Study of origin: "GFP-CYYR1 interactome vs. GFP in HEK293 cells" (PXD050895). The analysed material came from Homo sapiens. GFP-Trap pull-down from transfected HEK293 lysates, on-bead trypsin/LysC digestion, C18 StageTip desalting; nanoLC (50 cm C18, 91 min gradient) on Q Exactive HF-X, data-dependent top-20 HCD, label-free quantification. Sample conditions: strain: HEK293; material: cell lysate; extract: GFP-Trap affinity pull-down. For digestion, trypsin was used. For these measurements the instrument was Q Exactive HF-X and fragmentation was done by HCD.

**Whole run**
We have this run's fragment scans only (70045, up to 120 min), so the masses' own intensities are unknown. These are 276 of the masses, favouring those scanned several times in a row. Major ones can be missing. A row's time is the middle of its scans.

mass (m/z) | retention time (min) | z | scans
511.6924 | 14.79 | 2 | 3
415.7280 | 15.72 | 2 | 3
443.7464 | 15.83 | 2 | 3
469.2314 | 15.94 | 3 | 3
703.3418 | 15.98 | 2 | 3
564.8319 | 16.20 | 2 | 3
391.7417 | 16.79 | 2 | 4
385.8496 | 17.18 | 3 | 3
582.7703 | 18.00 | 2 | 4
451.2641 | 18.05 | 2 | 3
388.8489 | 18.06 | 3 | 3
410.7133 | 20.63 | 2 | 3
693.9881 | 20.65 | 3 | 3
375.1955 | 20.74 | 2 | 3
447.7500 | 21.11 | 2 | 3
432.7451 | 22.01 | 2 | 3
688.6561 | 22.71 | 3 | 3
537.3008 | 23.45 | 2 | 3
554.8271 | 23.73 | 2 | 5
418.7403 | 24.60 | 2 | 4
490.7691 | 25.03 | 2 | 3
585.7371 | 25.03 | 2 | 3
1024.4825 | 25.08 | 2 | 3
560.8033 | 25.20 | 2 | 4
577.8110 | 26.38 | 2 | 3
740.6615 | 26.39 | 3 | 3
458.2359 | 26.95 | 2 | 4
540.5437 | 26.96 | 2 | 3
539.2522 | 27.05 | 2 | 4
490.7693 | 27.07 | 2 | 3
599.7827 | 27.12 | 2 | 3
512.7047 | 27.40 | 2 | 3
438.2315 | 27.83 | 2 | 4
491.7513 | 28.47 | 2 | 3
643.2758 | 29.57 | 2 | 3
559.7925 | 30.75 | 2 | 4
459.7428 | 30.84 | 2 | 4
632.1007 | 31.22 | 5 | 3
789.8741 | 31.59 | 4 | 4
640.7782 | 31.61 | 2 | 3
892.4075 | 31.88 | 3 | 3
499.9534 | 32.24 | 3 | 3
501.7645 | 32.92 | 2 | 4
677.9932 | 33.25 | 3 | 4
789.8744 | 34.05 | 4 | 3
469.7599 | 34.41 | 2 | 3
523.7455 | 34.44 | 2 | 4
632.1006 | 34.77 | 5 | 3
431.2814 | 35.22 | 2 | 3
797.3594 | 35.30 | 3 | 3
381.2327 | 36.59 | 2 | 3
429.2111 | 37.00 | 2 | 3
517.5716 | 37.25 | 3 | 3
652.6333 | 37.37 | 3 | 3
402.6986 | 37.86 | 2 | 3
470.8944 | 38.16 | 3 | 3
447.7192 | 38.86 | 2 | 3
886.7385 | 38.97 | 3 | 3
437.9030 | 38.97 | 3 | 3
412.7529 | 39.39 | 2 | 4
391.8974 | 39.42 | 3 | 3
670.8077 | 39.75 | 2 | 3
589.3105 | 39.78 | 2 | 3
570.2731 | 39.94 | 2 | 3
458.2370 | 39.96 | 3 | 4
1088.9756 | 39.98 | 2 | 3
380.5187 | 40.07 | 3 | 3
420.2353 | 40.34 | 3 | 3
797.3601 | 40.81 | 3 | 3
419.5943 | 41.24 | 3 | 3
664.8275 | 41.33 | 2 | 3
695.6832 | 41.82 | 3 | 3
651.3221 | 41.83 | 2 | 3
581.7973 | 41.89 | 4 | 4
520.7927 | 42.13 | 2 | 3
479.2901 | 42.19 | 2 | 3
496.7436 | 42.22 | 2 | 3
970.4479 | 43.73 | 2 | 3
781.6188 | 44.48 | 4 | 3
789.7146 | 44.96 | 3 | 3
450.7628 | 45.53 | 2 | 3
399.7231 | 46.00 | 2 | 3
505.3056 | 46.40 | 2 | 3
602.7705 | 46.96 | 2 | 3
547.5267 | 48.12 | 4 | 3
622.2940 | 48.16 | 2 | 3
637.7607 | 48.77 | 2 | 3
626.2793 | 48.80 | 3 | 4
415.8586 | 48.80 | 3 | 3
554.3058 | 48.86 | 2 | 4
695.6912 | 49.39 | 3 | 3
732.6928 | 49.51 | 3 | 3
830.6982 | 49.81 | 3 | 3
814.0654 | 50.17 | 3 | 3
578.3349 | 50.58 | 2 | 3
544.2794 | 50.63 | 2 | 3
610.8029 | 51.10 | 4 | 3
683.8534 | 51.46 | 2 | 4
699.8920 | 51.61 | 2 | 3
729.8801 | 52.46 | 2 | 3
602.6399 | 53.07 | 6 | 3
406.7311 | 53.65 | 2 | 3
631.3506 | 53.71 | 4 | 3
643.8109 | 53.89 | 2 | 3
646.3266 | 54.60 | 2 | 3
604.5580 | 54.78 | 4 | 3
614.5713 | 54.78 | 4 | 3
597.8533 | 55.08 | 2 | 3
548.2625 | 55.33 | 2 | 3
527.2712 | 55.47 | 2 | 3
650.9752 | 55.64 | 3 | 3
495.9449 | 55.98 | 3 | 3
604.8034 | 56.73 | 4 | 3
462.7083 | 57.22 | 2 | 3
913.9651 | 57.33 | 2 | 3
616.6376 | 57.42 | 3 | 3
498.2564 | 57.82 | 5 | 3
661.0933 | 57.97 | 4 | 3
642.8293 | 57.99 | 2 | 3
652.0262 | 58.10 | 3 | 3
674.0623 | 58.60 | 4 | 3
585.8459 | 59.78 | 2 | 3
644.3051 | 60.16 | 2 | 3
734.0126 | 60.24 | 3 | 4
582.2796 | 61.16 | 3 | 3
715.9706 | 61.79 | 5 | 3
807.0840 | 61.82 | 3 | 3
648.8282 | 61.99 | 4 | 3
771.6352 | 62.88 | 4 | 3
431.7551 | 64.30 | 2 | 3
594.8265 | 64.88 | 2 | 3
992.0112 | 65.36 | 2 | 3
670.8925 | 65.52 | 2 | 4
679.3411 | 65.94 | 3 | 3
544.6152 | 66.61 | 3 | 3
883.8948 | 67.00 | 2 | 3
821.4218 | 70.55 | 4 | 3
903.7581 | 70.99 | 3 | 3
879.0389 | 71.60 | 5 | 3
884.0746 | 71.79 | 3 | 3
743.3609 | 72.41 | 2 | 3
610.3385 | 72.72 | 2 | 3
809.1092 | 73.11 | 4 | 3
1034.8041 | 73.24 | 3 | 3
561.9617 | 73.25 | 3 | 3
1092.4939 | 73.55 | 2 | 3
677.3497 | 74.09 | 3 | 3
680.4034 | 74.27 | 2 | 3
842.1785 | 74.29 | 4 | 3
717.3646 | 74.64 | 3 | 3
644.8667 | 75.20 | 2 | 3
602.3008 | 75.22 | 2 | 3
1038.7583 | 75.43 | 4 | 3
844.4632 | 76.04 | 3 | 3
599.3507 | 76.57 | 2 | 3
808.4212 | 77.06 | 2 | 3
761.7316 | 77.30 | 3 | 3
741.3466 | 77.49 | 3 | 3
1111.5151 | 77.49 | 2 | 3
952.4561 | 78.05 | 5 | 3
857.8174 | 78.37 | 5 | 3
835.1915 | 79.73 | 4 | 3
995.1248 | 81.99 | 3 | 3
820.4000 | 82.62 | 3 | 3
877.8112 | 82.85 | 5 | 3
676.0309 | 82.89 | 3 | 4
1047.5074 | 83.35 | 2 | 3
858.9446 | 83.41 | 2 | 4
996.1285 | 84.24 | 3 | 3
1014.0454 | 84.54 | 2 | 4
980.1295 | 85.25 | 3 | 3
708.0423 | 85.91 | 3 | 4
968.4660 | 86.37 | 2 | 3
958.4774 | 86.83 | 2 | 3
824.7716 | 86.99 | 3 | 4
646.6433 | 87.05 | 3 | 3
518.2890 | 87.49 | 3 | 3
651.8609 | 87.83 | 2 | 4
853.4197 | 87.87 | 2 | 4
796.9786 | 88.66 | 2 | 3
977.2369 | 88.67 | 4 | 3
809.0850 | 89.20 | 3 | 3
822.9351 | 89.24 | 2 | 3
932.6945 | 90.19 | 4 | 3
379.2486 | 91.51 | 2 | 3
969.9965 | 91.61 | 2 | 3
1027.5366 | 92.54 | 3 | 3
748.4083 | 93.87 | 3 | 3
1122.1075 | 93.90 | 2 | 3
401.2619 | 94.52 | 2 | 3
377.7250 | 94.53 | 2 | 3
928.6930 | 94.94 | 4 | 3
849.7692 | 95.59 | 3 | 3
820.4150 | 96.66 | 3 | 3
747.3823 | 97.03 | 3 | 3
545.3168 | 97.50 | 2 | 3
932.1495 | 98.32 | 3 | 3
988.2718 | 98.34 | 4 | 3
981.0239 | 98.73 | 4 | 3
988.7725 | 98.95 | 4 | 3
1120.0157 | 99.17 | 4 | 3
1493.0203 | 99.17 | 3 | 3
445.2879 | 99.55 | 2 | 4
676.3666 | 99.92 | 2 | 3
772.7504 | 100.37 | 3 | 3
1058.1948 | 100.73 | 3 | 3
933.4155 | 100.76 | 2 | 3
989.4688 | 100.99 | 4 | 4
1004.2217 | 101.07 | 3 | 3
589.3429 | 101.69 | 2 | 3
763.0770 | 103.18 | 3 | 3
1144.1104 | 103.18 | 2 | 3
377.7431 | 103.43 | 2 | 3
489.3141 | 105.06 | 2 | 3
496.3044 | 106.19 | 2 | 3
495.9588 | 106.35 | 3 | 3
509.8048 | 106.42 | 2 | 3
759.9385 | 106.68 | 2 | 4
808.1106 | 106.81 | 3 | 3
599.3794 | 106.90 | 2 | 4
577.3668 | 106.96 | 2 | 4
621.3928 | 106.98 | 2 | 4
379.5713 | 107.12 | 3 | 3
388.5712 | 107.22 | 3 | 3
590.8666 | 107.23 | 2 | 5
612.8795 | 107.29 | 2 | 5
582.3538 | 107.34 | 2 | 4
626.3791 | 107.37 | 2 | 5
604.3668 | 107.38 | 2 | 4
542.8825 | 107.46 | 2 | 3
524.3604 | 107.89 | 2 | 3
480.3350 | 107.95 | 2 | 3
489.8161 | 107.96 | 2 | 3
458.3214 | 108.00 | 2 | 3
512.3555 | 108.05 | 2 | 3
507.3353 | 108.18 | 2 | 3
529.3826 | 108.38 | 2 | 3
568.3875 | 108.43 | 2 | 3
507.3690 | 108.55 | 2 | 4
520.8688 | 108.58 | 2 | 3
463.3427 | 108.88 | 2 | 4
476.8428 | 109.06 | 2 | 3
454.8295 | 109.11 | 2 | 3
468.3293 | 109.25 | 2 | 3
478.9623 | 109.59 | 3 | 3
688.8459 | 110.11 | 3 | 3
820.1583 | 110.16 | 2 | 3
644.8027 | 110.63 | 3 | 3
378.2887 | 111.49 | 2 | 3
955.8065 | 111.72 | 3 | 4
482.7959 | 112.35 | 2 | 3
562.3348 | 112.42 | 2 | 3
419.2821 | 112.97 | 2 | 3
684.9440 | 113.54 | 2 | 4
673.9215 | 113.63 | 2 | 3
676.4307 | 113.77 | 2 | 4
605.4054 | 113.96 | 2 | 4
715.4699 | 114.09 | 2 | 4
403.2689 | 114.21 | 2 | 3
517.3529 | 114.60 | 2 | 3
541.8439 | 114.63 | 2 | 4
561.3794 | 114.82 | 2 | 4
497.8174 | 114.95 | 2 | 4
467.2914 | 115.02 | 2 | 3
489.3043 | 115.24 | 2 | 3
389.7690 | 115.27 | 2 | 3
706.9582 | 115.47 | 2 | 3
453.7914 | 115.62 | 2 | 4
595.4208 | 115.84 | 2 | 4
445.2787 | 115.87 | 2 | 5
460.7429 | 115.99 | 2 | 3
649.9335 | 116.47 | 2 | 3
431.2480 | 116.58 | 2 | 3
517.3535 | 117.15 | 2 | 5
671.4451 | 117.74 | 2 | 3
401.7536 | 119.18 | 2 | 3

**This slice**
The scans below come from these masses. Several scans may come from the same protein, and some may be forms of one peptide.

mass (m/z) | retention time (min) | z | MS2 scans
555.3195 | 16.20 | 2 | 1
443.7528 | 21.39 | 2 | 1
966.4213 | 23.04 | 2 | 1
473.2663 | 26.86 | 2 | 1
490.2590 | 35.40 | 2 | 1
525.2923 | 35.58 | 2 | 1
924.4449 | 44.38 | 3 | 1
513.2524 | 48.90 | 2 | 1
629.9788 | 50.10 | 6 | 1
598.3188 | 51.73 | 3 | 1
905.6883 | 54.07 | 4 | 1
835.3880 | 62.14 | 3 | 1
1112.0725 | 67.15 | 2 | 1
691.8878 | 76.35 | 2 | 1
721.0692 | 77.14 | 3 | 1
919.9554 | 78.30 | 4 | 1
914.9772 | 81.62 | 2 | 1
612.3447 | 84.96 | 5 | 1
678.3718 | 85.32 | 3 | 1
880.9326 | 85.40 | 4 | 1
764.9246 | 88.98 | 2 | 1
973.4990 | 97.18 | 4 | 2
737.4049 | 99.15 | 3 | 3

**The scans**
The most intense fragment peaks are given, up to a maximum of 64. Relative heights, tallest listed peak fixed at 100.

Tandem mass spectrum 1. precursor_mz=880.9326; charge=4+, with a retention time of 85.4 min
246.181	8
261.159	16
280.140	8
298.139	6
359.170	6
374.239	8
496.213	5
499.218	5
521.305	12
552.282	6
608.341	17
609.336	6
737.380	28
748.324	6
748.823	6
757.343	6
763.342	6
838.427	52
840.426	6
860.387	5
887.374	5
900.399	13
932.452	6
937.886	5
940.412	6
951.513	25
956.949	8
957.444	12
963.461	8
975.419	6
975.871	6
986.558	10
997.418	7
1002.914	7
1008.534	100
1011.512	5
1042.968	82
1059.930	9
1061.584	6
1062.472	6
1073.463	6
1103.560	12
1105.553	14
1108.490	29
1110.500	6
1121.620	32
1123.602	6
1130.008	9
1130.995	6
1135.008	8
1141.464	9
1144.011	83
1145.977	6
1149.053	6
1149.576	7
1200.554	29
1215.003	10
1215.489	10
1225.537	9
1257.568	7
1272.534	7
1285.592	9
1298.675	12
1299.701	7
What each peak is:
246.181 → y2+
261.159 → y4++
280.140 → b3+
374.239 → y3+
496.213 → b5+
499.218 → b11++
521.305 → y4+
608.341 → y5+
609.336 → y11-NH3++
737.380 → y6+
748.324 → b15-NH3++
748.823 → b15-NH3++ M+1
838.427 → y7+
900.399 → b18++
940.412 → b10+
951.513 → y8+
956.949 → b19++
957.444 → b19++ M+1
997.418 → b11+
1008.534 → y9+
1042.968 → b21++
1108.490 → b22++
1110.500 → b12+
1121.620 → y10+
1135.008 → b23-H2O++
1144.011 → b23++
1200.554 → b24++
1225.537 → b13+
1285.592 → b26++
Likeliest peptide: AAHSEGNTTAGLDMREGTIGDMAILGITESFQVK
Confidence: 99%
Runners-up: none

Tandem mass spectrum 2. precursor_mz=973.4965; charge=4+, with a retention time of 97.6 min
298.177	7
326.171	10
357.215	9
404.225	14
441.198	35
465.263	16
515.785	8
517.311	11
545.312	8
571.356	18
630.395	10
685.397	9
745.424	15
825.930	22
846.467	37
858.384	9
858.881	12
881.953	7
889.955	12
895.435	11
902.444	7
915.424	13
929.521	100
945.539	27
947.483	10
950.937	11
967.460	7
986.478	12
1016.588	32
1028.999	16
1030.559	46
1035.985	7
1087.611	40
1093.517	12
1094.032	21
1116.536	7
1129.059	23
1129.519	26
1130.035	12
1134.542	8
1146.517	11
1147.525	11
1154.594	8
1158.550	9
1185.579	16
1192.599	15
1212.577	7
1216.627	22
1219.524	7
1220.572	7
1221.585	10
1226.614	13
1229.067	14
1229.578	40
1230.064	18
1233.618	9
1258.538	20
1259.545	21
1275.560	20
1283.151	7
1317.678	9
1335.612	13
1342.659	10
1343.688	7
What each peak is:
517.311 → a6+
545.312 → b6+
825.930 → y15++
889.955 → y16++
947.483 → y17++
1028.999 → y18++
1093.517 → y19++
1116.536 → b13-H2O+
1129.059 → y20++
1134.542 → b13+
1185.579 → y21++
1212.577 → y22-NH3++
1221.585 → b14+
1335.612 → b16+
Likeliest peptide: GPPPPVGPAGSGYSGGLALAEYDQPYGGFLDILRGGTER isolated at M+2
Confidence: 90%
Runners-up: none

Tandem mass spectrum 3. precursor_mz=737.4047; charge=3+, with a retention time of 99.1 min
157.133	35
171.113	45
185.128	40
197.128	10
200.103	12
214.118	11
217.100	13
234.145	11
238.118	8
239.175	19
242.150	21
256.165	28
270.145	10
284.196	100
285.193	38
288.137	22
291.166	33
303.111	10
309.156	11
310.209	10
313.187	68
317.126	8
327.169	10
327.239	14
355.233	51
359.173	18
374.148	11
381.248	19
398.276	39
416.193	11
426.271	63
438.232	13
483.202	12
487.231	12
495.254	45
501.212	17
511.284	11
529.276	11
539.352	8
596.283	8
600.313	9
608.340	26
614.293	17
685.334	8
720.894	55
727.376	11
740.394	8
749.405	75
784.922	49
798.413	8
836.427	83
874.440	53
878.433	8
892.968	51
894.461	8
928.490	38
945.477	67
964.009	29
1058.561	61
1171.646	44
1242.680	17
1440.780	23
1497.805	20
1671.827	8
What each peak is:
157.133 → int IA-CO
171.113 → b2+
185.128 → int IA
217.100 → int IC
234.145 → y2+
256.165 → int IAA
270.145 → int PTA
284.196 → b3+
288.137 → int AIC
291.166 → y3+
327.239 → a4+
355.233 → b4+
359.173 → int AAIC
398.276 → a5+
426.271 → b5+
438.232 → y4+
495.254 → y5+
539.352 → b6+
608.340 → y6+
720.894 → y14++
740.394 → y15-H2O++
749.405 → y15++
784.922 → y16++
836.427 → y17++
874.440 → y8+
892.968 → y18++
928.490 → y19++
945.477 → y9+
964.009 → y20++
1058.561 → y10+
1171.646 → y11+
1242.680 → y12+
1440.780 → y14+
1497.805 → y15+
Likeliest peptide: GLIAAICAGPTALLAHEIGFGSK
Confidence: 99%
Runners-up: none

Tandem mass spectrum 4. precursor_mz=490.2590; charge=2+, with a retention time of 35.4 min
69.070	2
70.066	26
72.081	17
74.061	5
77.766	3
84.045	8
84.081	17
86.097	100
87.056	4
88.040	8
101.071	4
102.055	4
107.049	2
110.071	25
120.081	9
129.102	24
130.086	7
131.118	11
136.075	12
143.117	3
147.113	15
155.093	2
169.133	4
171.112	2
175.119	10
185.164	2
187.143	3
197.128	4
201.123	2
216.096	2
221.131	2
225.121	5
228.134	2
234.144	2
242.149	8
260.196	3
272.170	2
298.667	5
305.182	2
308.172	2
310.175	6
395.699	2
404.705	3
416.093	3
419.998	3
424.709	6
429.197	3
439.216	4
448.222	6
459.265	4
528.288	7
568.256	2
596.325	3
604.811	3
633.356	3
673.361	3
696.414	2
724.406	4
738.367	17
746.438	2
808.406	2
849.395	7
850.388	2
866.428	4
What each peak is:
84.045 → imm E-H2O
84.081 → imm K-NH3
86.097 → imm L/I
101.071 → imm Q
102.055 → imm E
129.102 → y1-H2O+
130.086 → y1-NH3+
136.075 → imm Y
143.117 → int GI-CO
147.113 → y1+
171.112 → int GI
225.121 → b2-NH3+
242.149 → b2+
310.175 → y2+
424.709 → y7-H2O++
429.197 → int GIEE
439.216 → y3+
568.256 → y4+
738.367 → y6+
849.395 → y7-NH3+
866.428 → y7+
Likeliest peptide: IQGIEEYK
Confidence: 99%
Runners-up: none

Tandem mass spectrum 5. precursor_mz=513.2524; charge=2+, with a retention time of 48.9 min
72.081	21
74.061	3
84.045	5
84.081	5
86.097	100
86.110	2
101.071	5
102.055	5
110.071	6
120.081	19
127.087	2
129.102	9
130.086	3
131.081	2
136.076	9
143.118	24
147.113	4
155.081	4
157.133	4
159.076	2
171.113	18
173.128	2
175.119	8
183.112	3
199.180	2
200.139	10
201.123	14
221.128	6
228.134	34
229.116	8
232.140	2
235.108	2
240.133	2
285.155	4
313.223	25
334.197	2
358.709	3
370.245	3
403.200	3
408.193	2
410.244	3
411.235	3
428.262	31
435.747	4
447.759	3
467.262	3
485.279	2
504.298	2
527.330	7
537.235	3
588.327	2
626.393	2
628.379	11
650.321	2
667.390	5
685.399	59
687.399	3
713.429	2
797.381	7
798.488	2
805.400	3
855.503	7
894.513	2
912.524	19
What each peak is:
72.081 → imm V
84.045 → imm E-H2O
84.081 → imm K-NH3
86.097 → imm L/I
102.055 → imm E
120.081 → imm F
129.102 → y1-H2O+
130.086 → y1-NH3+
147.113 → y1+
200.139 → y2-H2O+
201.123 → a2+
229.116 → b2+
408.193 → y4+
537.235 → y5+
650.321 → y6+
797.381 → y7+
Likeliest peptide: VEFLECSAK
Confidence: 99%
Runners-up: none

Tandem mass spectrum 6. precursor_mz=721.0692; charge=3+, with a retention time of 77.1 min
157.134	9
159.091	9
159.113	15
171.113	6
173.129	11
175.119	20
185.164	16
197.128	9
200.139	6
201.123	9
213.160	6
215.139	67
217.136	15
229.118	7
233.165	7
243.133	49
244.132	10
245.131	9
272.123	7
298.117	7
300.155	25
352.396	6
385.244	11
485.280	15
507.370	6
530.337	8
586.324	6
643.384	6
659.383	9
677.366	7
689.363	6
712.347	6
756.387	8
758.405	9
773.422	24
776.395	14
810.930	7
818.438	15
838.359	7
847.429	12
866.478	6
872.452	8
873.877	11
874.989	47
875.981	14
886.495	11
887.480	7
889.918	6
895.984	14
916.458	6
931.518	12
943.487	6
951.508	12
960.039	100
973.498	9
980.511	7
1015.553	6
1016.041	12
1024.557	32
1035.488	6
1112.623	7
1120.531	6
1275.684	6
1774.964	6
What each peak is:
171.113 → int GI
200.139 → y3-NH3++
201.123 → int VE-CO
215.139 → a2+
229.118 → int VE
243.133 → b2+
300.155 → b3+
385.244 → int GIIT
530.337 → y4+
659.383 → y5+
756.387 → y6-NH3+
773.422 → y6+
818.438 → y13++
866.478 → y14-NH3++
874.989 → y14++
886.495 → y7+
931.518 → y15++
951.508 → y16-NH3++
960.039 → y16++
1015.553 → y17-H2O++
1016.041 → y17-NH3++
1024.557 → y17++
1112.623 → b10+
1275.684 → b11+
Likeliest peptide: LEGIITRVETYLNENLRK
Confidence: 99%
Runners-up: none

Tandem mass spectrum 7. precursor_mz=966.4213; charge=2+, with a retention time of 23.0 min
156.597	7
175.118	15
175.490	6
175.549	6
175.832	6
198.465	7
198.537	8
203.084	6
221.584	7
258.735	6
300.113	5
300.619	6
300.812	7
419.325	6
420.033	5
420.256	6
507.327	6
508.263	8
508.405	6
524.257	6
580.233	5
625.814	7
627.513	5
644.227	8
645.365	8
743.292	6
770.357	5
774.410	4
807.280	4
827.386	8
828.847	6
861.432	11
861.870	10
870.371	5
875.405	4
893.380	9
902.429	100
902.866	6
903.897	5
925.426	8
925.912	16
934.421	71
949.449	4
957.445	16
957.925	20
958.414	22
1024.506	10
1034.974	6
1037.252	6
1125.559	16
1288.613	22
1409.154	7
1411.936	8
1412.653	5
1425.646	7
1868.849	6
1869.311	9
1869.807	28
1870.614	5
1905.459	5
What each peak is:
580.233 → b6-CH4SO+
644.227 → b6+
645.365 → y5+
743.292 → b7-CH4SO+
770.357 → y13++
774.410 → y6+
807.280 → b7+
827.386 → y14++
828.847 → b14++
861.432 → y7+
893.380 → b15++
934.421 → parent-CH4SO++
957.925 → parent-NH3++
1024.506 → y8+
1125.559 → y9+
1288.613 → y10+
Likeliest peptide: M(+15.99)MNGGHYTYSENRVEK
Confidence: 55%
Runners-up: MM(+15.99)NGGHYTYSENRVEK, 40%

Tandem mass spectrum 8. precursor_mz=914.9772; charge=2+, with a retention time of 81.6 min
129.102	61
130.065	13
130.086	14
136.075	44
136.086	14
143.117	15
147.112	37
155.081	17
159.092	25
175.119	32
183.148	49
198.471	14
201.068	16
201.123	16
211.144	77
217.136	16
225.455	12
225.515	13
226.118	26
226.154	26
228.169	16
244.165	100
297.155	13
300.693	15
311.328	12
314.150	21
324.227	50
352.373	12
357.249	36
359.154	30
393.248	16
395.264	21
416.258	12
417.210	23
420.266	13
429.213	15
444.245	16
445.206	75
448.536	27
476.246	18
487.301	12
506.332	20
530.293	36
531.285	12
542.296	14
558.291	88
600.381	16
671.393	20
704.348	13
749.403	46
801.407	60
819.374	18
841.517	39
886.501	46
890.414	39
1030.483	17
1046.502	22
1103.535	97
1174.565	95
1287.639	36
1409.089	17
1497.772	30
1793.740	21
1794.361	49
What each peak is:
129.102 → y1-H2O+
130.086 → y1-NH3+
147.112 → y1+
201.068 → b2-H2O+
314.150 → b3-H2O+
324.227 → int LPL
395.264 → int PLLA
429.213 → b4+
476.246 → y4+
542.296 → b5+
704.348 → y6+
749.403 → y15++
819.374 → y7+
890.414 → y8+
1046.502 → y10+
1103.535 → y11+
1174.565 → y12+
1287.639 → y13+
1497.772 → y15+
Likeliest peptide: MSLPLLAGGVADDINTNK
Confidence: 99%
Runners-up: none

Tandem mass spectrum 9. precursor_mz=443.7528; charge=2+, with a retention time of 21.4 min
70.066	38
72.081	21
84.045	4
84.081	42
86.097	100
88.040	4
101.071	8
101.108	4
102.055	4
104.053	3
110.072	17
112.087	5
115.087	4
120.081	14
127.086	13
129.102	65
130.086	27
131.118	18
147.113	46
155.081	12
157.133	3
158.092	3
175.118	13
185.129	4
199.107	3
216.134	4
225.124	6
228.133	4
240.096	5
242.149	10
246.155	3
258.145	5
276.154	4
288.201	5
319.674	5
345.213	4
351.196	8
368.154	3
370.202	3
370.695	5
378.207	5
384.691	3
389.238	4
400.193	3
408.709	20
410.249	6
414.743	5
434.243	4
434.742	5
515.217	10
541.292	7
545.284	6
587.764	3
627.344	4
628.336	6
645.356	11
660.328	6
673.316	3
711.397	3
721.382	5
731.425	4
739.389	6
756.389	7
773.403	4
What each peak is:
84.045 → imm E-H2O
84.081 → imm K-NH3
86.097 → imm L/I
101.071 → imm Q
101.108 → imm K
102.055 → imm E
129.102 → y1-H2O+
130.086 → y1-NH3+
147.113 → y1+
225.124 → b2-NH3+
242.149 → b2+
258.145 → y2-H2O+
276.154 → y2+
370.202 → b3+
378.207 → y6-H2O++
389.238 → y3+
434.742 → parent-H2O++
627.344 → y5-H2O+
628.336 → y5-NH3+
645.356 → y5+
756.389 → y6-NH3+
773.403 → y6+
Likeliest peptide: IQQQLEK
Confidence: 70%
Runners-up: LQQQLEK, 25%

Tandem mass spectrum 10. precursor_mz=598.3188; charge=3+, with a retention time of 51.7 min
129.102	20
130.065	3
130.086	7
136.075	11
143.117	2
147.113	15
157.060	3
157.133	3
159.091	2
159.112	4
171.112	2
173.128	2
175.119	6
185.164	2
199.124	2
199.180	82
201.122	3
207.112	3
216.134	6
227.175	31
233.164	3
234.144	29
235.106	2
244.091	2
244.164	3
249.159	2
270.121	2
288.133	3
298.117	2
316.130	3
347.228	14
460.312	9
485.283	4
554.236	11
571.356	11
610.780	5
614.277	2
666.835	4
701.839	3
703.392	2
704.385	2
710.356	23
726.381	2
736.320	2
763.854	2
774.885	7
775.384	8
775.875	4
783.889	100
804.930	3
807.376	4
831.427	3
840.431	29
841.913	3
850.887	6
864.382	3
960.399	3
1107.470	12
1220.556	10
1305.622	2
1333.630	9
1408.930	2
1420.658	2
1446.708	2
What each peak is:
129.102 → y1-H2O+
130.086 → y1-NH3+
147.113 → y1+
173.128 → int LS-CO
199.180 → a2+
201.122 → int LS
207.112 → int FS-CO
216.134 → y2-H2O+
227.175 → b2+
234.144 → y2+
235.106 → int FS
244.091 → int QD
347.228 → y3+
460.312 → y4+
666.835 → y11++
701.839 → y12-NH3++
703.392 → y6+
710.356 → y12++
774.885 → y13-H2O++
775.384 → y13-H2O++ M+1
783.889 → y13++
831.427 → y14-H2O++
840.431 → y14++
1333.630 → b11+
1446.708 → b12+
Likeliest peptide: ILFSSREEQQDILSK
Confidence: 99%
Runners-up: none

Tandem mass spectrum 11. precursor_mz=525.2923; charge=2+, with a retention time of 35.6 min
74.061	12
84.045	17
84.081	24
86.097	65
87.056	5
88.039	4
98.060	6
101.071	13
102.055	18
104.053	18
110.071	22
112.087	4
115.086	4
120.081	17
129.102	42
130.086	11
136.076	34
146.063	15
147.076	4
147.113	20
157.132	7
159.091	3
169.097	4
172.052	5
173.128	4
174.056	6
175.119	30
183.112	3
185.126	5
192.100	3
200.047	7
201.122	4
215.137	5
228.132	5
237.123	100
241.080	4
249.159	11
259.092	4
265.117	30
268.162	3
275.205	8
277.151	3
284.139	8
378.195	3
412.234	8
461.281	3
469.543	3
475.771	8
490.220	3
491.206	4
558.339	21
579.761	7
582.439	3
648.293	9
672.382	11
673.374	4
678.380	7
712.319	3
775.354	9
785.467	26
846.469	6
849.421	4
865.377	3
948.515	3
What each peak is:
74.061 → a1+
84.081 → imm K-NH3
86.097 → imm L/I
87.056 → imm N
129.102 → y1-H2O+
130.086 → y1-NH3+
136.076 → imm Y
147.113 → y1+
159.091 → imm W
228.132 → int LN
237.123 → a2+
249.159 → int YL-CO
265.117 → b2+
275.205 → y2+
277.151 → int YL
284.139 → int PW
378.195 → b3+
412.234 → int PWK
461.281 → y3+
558.339 → y4+
672.382 → y5+
785.467 → y6+
948.515 → y7+
Likeliest peptide: TYLNPWKK
Confidence: 99%
Runners-up: none

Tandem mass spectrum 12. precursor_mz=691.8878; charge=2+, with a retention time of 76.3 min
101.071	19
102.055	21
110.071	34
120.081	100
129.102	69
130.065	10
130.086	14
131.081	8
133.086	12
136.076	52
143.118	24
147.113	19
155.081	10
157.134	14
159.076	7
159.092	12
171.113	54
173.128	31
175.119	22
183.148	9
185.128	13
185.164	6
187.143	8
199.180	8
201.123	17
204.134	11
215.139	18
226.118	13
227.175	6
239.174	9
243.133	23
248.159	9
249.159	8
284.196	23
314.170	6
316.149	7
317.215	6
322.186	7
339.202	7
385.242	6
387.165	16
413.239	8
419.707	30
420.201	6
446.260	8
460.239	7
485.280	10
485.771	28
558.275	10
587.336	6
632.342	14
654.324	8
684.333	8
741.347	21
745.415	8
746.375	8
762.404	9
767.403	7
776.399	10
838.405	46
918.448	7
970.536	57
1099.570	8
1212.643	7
What each peak is:
101.071 → imm Q
102.055 → imm E
129.102 → y1-H2O+
130.086 → y1-NH3+
143.118 → a2+
147.113 → y1+
159.092 → imm W
171.113 → b2+
204.134 → y2+
284.196 → b3+
314.170 → int ALE
317.215 → y3+
339.202 → int PQL
385.242 → a4+
413.239 → b4+
446.260 → y4+
485.771 → y8++
632.342 → y5+
654.324 → int PQLWE
745.415 → y6+
767.403 → int PQLWEL
970.536 → y8+
1099.570 → y9+
Likeliest peptide: VALEPQLWELGK
Confidence: 99%
Runners-up: none

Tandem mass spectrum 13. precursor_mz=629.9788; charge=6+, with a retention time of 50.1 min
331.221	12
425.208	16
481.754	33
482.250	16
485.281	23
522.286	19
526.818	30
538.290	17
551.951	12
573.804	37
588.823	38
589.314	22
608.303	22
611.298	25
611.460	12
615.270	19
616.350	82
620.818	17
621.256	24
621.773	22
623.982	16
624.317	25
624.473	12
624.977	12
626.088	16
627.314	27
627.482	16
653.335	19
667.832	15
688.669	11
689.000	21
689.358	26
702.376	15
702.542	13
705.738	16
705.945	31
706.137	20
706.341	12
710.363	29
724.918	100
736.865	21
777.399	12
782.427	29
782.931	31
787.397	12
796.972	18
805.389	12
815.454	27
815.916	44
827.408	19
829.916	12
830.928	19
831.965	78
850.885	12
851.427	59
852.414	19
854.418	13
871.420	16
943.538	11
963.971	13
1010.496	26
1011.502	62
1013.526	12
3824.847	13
What each peak is:
331.221 → y2+
425.208 → y8++
481.754 → y9++
538.290 → y10++
551.951 → y15+++
588.823 → y11++
653.335 → y12++
688.669 → y18+++
689.000 → y18+++ M+1
710.363 → y13++
827.408 → y15++
852.414 → b7+
963.971 → y17++
Likeliest peptide: LHTFESHKDEIFQVHWSPHNETILASSGTDRR
Confidence: 90%
Runners-up: none

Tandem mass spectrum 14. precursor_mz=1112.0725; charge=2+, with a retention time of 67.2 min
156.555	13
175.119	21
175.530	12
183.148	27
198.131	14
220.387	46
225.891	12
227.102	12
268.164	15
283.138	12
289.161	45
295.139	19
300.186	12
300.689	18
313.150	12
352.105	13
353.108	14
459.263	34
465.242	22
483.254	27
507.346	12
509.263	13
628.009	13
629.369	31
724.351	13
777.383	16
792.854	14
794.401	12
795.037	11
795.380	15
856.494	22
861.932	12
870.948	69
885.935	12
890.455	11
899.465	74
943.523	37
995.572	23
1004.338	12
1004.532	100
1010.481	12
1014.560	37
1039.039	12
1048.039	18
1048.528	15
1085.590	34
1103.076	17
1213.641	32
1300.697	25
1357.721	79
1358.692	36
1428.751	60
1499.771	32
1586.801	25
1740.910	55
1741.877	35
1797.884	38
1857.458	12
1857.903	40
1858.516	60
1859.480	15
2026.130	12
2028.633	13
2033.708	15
What each peak is:
175.119 → y1+
268.164 → int PLG
289.161 → y3+
295.139 → b4-H2O+
313.150 → b4+
459.263 → y5+
465.242 → b6-H2O+
483.254 → b6+
629.369 → y7+
724.351 → b9+
777.383 → b10-H2O+
795.380 → b10+
856.494 → y10+
861.932 → y22-H2O++
870.948 → y22++
890.455 → y23-H2O++
899.465 → y23++
943.523 → y11+
1004.532 → y25++
1010.481 → b13+
1014.560 → y12+
1039.039 → y26-H2O++
1048.039 → y26++
1085.590 → y13+
1103.076 → parent-H2O++
1213.641 → y15+
1300.697 → y16+
1357.721 → y17+
1428.751 → y18+
1499.771 → y19+
1586.801 → y20+
1740.910 → y22+
1797.884 → y23+
Likeliest peptide: GASPLGPGSAAGSGAAASGGLGLGLGGR
Confidence: 99%
Runners-up: none

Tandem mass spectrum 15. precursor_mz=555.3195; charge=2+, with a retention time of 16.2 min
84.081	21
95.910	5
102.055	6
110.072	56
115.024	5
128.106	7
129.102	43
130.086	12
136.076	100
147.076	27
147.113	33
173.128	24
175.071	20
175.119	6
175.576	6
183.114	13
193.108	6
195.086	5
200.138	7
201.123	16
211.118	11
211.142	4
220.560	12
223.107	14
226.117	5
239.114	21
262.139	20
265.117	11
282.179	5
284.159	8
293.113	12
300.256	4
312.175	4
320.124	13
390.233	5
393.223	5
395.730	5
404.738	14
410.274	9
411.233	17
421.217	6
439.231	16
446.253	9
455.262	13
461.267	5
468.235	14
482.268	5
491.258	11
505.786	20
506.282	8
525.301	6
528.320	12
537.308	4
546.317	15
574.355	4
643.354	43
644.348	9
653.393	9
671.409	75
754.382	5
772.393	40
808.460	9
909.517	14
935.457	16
What each peak is:
84.081 → imm K-NH3
110.072 → imm H
129.102 → y1-H2O+
130.086 → y1-NH3+
147.113 → y1+
173.128 → a2+
183.114 → b2-H2O+
200.138 → int AK
201.123 → b2+
211.118 → int TH-CO
239.114 → int TH
262.139 → y2+
282.179 → int PLA
284.159 → b3-H2O+
390.233 → y3+
395.730 → y7-H2O++
404.738 → y7++
410.274 → int PLAK
411.233 → a4+
421.217 → b4-H2O+
439.231 → b4+
446.253 → y8-H2O++
455.262 → y8++
461.267 → y4+
482.268 → b9++
505.786 → y9++
525.301 → int PLAKD
546.317 → parent-H2O++
574.355 → y5+
653.393 → y6-H2O+
671.409 → y6+
808.460 → y7+
909.517 → y8+
Likeliest peptide: VTTHPLAKDK
Confidence: 99%
Runners-up: none

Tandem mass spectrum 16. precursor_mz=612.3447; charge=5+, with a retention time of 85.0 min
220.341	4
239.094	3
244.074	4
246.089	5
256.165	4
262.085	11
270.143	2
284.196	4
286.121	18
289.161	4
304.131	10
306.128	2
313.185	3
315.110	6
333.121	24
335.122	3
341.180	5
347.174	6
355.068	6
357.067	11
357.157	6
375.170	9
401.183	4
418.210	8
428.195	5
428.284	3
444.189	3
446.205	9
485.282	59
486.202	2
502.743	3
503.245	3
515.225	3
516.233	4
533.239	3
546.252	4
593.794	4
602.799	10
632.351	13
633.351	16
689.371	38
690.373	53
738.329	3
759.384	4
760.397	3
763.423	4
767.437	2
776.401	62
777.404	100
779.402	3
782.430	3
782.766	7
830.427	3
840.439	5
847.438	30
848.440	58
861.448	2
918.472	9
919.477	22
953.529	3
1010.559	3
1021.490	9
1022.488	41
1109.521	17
What each peak is:
284.196 → b3+
428.284 → y4+
763.423 → y22+++
767.437 → y7+
782.430 → y23+++
782.766 → y23+++ M+1
840.439 → y25+++
953.529 → y18++
Likeliest peptide: GLIAAICAGPTALLAHEIGFGSKVTTHPLAK
Confidence: 40%
Runners-up: none

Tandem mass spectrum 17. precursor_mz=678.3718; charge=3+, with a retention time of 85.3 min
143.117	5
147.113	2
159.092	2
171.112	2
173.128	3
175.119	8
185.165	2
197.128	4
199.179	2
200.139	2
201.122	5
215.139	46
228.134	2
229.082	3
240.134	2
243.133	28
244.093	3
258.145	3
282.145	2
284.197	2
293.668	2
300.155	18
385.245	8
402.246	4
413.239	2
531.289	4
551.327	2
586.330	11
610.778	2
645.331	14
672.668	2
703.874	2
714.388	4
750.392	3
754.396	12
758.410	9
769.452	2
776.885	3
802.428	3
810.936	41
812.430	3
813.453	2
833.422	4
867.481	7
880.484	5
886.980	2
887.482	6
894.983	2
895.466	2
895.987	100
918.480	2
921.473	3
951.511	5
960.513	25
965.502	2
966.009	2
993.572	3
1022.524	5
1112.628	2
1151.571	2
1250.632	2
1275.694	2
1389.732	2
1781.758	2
Relative to scan 6, the neutral mass is about 128.09 Da lighter. Shared peaks include scan 6's b2+, b3+, b10+ and b11+. Shifted by that mass, divided by the ion's charge: that scan's y4+ to 402.246 (y3+ here), y5+ to 531.289 (y4+ here), y6+ to 645.331 (y5+ here), y7+ to 758.410 (y6+ here), y13++ to 754.396 (y12++ here).
What each peak is:
143.117 → int GI-CO
171.112 → int GI
175.119 → y1+
200.139 → int LN-CO
215.139 → a2+
228.134 → int LN
243.133 → b2+
244.093 → int NE
282.145 → b3-H2O+
284.197 → int GII
300.155 → b3+
385.245 → a4+
402.246 → y3+
413.239 → b4+
531.289 → y4+
645.331 → y5+
703.874 → y11++
754.396 → y12++
758.410 → y6+
802.428 → y13-NH3++
810.936 → y13++
867.481 → y14++
886.980 → y15-H2O++
887.482 → y15-NH3++
895.987 → y15++
921.473 → y7+
951.511 → y16-H2O++
960.513 → y16++
993.572 → b9-H2O+
1022.524 → y8+
1112.628 → b10+
1151.571 → y9+
1250.632 → y10+
1275.694 → b11+
Likeliest peptide: LEGIITRVETYLNENLR
Confidence: 99%
Runners-up: none

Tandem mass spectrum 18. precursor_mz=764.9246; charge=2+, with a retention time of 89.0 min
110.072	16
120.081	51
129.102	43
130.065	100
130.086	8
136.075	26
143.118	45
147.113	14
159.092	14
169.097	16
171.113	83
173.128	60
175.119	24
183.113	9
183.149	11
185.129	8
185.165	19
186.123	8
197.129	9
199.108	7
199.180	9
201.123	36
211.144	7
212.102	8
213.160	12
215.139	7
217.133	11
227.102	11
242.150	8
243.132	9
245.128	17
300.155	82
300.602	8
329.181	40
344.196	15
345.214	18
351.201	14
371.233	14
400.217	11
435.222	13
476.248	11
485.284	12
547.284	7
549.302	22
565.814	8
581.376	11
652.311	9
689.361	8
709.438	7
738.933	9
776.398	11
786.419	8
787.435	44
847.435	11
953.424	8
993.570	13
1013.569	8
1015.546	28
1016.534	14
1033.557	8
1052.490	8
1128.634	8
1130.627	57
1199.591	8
What each peak is:
120.081 → imm F
129.102 → y1-H2O+
130.086 → y1-NH3+
143.118 → a2+
147.113 → y1+
171.113 → b2+
300.155 → b3+
344.196 → int VPF
345.214 → y3+
565.814 → y10++
787.435 → y7+
1016.534 → y9-NH3+
1130.627 → y10+
Likeliest peptide: GLEVPFVPMTLPTK
Confidence: 99%
Runners-up: none

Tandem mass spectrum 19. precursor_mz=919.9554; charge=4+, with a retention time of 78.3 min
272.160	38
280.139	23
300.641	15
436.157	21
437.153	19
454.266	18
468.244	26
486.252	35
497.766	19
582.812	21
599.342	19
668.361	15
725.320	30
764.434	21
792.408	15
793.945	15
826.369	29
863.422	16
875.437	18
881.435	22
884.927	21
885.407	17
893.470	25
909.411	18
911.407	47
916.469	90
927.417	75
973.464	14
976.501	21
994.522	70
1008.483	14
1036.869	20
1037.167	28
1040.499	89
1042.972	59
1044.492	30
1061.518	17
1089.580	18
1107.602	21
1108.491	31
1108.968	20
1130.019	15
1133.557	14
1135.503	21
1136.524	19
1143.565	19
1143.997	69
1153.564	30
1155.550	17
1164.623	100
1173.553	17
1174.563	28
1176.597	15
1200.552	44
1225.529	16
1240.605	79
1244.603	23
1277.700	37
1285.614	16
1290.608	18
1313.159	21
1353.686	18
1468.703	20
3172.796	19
Compared with scan 1, the neutral mass is about 156.09 Da heavier. The peaks in common include scan 1's b3+, b13+, b21++, b22++, b23++, b24++ and b26++. Moved by the same mass: that scan's y5+ to 764.434 (y6+ here), y6+ to 893.470 (y7+ here), y7+ to 994.522 (y8+ here), y8+ to 1107.602 (y9+ here), y9+ to 1164.623 (y10+ here).
What each peak is:
272.160 → int GTI
280.139 → b3+
497.766 → y8++
582.812 → y10++
764.434 → y6+
893.470 → y7+
976.501 → y8-H2O+
994.522 → y8+
1042.972 → b21++
1089.580 → y9-H2O+
1107.602 → y9+
1108.491 → b22++
1135.503 → b23-NH3++
1143.997 → b23++
1164.623 → y10+
1200.552 → b24++
1225.529 → b13+
1277.700 → y11+
1285.614 → b26++
Likeliest peptide: AAHSEGNTTAGLDMREGTIGDMAILGITESFQVKR
Confidence: 90%
Runners-up: none

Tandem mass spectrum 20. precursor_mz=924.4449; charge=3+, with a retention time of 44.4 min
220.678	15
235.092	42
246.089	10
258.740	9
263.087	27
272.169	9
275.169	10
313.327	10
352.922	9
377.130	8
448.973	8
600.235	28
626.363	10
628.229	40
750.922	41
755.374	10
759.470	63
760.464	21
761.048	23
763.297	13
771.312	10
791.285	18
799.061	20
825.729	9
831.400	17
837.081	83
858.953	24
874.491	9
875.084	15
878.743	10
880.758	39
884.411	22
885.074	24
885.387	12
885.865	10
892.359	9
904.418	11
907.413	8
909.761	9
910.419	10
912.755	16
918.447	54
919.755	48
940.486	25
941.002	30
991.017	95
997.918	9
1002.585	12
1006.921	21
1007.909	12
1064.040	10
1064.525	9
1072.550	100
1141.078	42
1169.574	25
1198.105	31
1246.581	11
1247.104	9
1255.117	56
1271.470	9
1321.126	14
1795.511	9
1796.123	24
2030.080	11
What each peak is:
235.092 → a2+
246.089 → int MN
263.087 → b2+
377.130 → b3+
600.235 → a6+
628.229 → b6+
750.922 → y13++
759.470 → y7+
763.297 → a7+
771.312 → b13++
791.285 → b7+
837.081 → y22+++
858.953 → y15++
874.491 → y8+
880.758 → y23+++
918.447 → parent-H2O+++
940.486 → y16++
991.017 → y17++
997.918 → b17-H2O++
1002.585 → y9+
1006.921 → b17++
1064.040 → y18-NH3++
1072.550 → y18++
1141.078 → y19++
1169.574 → y20++
1198.105 → y21++
1246.581 → b22-H2O++
1255.117 → y22++
1271.470 → b11+
Likeliest peptide: MMNGGHYTYSENRVEKDGLILTSR
Confidence: 99%
Runners-up: none

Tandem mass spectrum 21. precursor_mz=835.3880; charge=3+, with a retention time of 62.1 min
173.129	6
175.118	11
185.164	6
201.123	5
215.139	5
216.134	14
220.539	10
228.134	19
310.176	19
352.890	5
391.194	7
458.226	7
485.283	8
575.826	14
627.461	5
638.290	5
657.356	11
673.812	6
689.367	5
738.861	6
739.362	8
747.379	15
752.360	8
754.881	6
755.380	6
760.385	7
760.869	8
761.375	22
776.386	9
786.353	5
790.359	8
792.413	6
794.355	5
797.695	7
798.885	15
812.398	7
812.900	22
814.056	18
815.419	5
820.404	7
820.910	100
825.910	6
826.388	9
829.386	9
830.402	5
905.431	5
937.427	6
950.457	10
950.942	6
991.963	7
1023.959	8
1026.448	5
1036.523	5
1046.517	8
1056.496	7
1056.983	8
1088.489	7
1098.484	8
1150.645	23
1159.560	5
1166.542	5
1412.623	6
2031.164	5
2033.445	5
What each peak is:
310.176 → y2+
458.226 → b4+
754.881 → y12++
755.380 → y12++ M+1
812.398 → y13++
814.056 → parent-CH4SO+++
829.386 → parent-H2O+++
950.457 → y15++
1023.959 → y16++
1056.496 → y17-CH4SO++
1088.489 → y17++
Likeliest peptide: (+42.01)-ASKEM(+15.99)FEDTVEERVINEEYK
Confidence: 90%
Runners-up: none

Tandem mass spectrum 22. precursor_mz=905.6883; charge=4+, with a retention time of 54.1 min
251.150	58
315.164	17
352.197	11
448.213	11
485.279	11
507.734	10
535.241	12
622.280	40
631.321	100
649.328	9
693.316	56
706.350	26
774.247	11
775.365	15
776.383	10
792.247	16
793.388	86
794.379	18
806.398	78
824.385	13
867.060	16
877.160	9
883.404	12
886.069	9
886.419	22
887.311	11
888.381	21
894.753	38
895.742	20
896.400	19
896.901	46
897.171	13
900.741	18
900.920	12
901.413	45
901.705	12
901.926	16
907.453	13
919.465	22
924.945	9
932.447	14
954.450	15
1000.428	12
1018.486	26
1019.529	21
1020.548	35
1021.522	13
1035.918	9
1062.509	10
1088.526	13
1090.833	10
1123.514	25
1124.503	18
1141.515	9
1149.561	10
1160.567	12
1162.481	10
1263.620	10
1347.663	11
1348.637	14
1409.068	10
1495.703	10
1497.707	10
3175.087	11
What each peak is:
251.150 → b2+
352.197 → b3+
448.213 → y4+
535.241 → y5+
622.280 → y6+
693.316 → y7+
806.398 → y8+
867.060 → b21+++
877.160 → y30++++
900.741 → b22+++
900.920 → parent-H2O++++
924.945 → b15++
954.450 → y17++
1020.548 → y10+
1123.514 → y29+++
1149.561 → y11+
1263.620 → y12+
1497.707 → y14+
Likeliest peptide: LHTFESHKDEIFQVHWSPHNETILASSGTDR isolated at M+1
Confidence: 85%
Runners-up: none

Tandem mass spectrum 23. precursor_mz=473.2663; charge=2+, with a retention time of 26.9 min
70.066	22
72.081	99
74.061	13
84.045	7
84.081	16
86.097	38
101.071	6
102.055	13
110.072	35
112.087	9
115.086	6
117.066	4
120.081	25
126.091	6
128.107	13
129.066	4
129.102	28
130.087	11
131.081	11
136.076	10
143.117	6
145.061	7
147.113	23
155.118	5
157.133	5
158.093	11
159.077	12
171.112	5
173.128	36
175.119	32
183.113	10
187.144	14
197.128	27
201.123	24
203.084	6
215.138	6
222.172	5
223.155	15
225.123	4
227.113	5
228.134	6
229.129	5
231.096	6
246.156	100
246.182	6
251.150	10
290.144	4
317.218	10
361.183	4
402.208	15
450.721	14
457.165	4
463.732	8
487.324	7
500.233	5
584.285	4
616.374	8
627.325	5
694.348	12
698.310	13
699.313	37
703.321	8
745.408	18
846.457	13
What each peak is:
72.081 → imm V
74.061 → imm T
84.045 → imm E-H2O
84.081 → imm K-NH3
102.055 → imm E
129.102 → y1-H2O+
130.087 → y1-NH3+
147.113 → y1+
173.128 → a2+
183.113 → b2-H2O+
201.123 → b2+
246.182 → y2+
317.218 → y3+
487.324 → y5+
745.408 → y7+
846.457 → y8+
Likeliest peptide: VTEEAVAVK
Confidence: 99%
Runners-up: none

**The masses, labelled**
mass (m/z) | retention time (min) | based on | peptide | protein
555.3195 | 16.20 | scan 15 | VTTHPLAKDK | PARK7
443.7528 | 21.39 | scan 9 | IQQQLEK (I or L uncertain) | SRPRB (or a close relative)
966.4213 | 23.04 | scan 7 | M(+15.99)MNGGHYTYSENRVEK (site uncertain) | PARK7
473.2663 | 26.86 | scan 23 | VTEEAVAVK | CHEK1
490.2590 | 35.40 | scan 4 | IQGIEEYK | DYNC1LI1
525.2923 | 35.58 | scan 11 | TYLNPWKK | CHEK1
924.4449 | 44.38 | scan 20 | MMNGGHYTYSENRVEKDGLILTSR | PARK7
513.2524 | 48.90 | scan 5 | VEFLECSAK | SRPRB
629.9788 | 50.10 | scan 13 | LHTFESHKDEIFQVHWSPHNETILASSGTDRR | RBBP7
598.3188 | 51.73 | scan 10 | ILFSSREEQQDILSK | GAK
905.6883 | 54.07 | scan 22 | LHTFESHKDEIFQVHWSPHNETILASSGTDR isolated at M+1 | RBBP7
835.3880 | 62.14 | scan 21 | (+42.01)-ASKEM(+15.99)FEDTVEERVINEEYK | RBBP7
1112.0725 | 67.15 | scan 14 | GASPLGPGSAAGSGAAASGGLGLGLGGR | MSANTD2
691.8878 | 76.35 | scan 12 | VALEPQLWELGK | LPCAT4
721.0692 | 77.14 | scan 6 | LEGIITRVETYLNENLRK | SMC3
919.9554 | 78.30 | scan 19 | AAHSEGNTTAGLDMREGTIGDMAILGITESFQVKR | CCT2
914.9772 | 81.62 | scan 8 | MSLPLLAGGVADDINTNK | DLGAP5
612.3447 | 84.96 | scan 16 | GLIAAICAGPTALLAHEIGFGSKVTTHPLAK (only a guess) | PARK7, if the peptide is right
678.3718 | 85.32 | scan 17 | LEGIITRVETYLNENLR | SMC3
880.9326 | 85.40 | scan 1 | AAHSEGNTTAGLDMREGTIGDMAILGITESFQVK | CCT2
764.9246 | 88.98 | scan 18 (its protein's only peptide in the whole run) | GLEVPFVPMTLPTK | PHKA2 (rests on one peptide)
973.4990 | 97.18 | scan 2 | GPPPPVGPAGSGYSGGLALAEYDQPYGGFLDILRGGTER isolated at M+2 | GAK
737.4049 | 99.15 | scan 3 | GLIAAICAGPTALLAHEIGFGSK | PARK7

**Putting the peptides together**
- Scans 1 and 19: 2 peptides of T-complex protein 1 subunit beta (CCT2, P78371). These scans cover residues 467-501 of its 535 residues.
- Scans 2 and 10: 2 peptides of Cyclin-G-associated kinase (GAK, O14976). These scans cover residues 346-384 and 734-748 of its 1311 residues.
- Scans 3, 7, 15 and 20: 4 peptides of Parkinson disease protein 7 (PARK7, Q99497). These scans cover residues 100-156 of its 189 residues. Scan 16 may belong here too.
- Scans 5 and 9: 2 peptides of Signal recognition particle receptor subunit beta (SRPRB, Q9Y5M8). These scans cover residues 193-199 and 241-249 of its 271 residues. 1 of the peptides could also come from a close relative.
- Scans 6 and 17: 2 peptides of Structural maintenance of chromosomes protein 3 (SMC3, Q9UQE7). These scans cover residues 821-838 of its 1217 residues.
- Scans 11 and 23: 2 peptides of Serine/threonine-protein kinase Chk1 (CHEK1, O14757). These scans cover residues 30-38 and 226-233 of its 476 residues.
- Scans 13, 21 and 22: 3 peptides of Histone-binding protein RBBP7 (RBBP7, Q16576). These scans cover residues 2-21 and 309-340 of its 425 residues.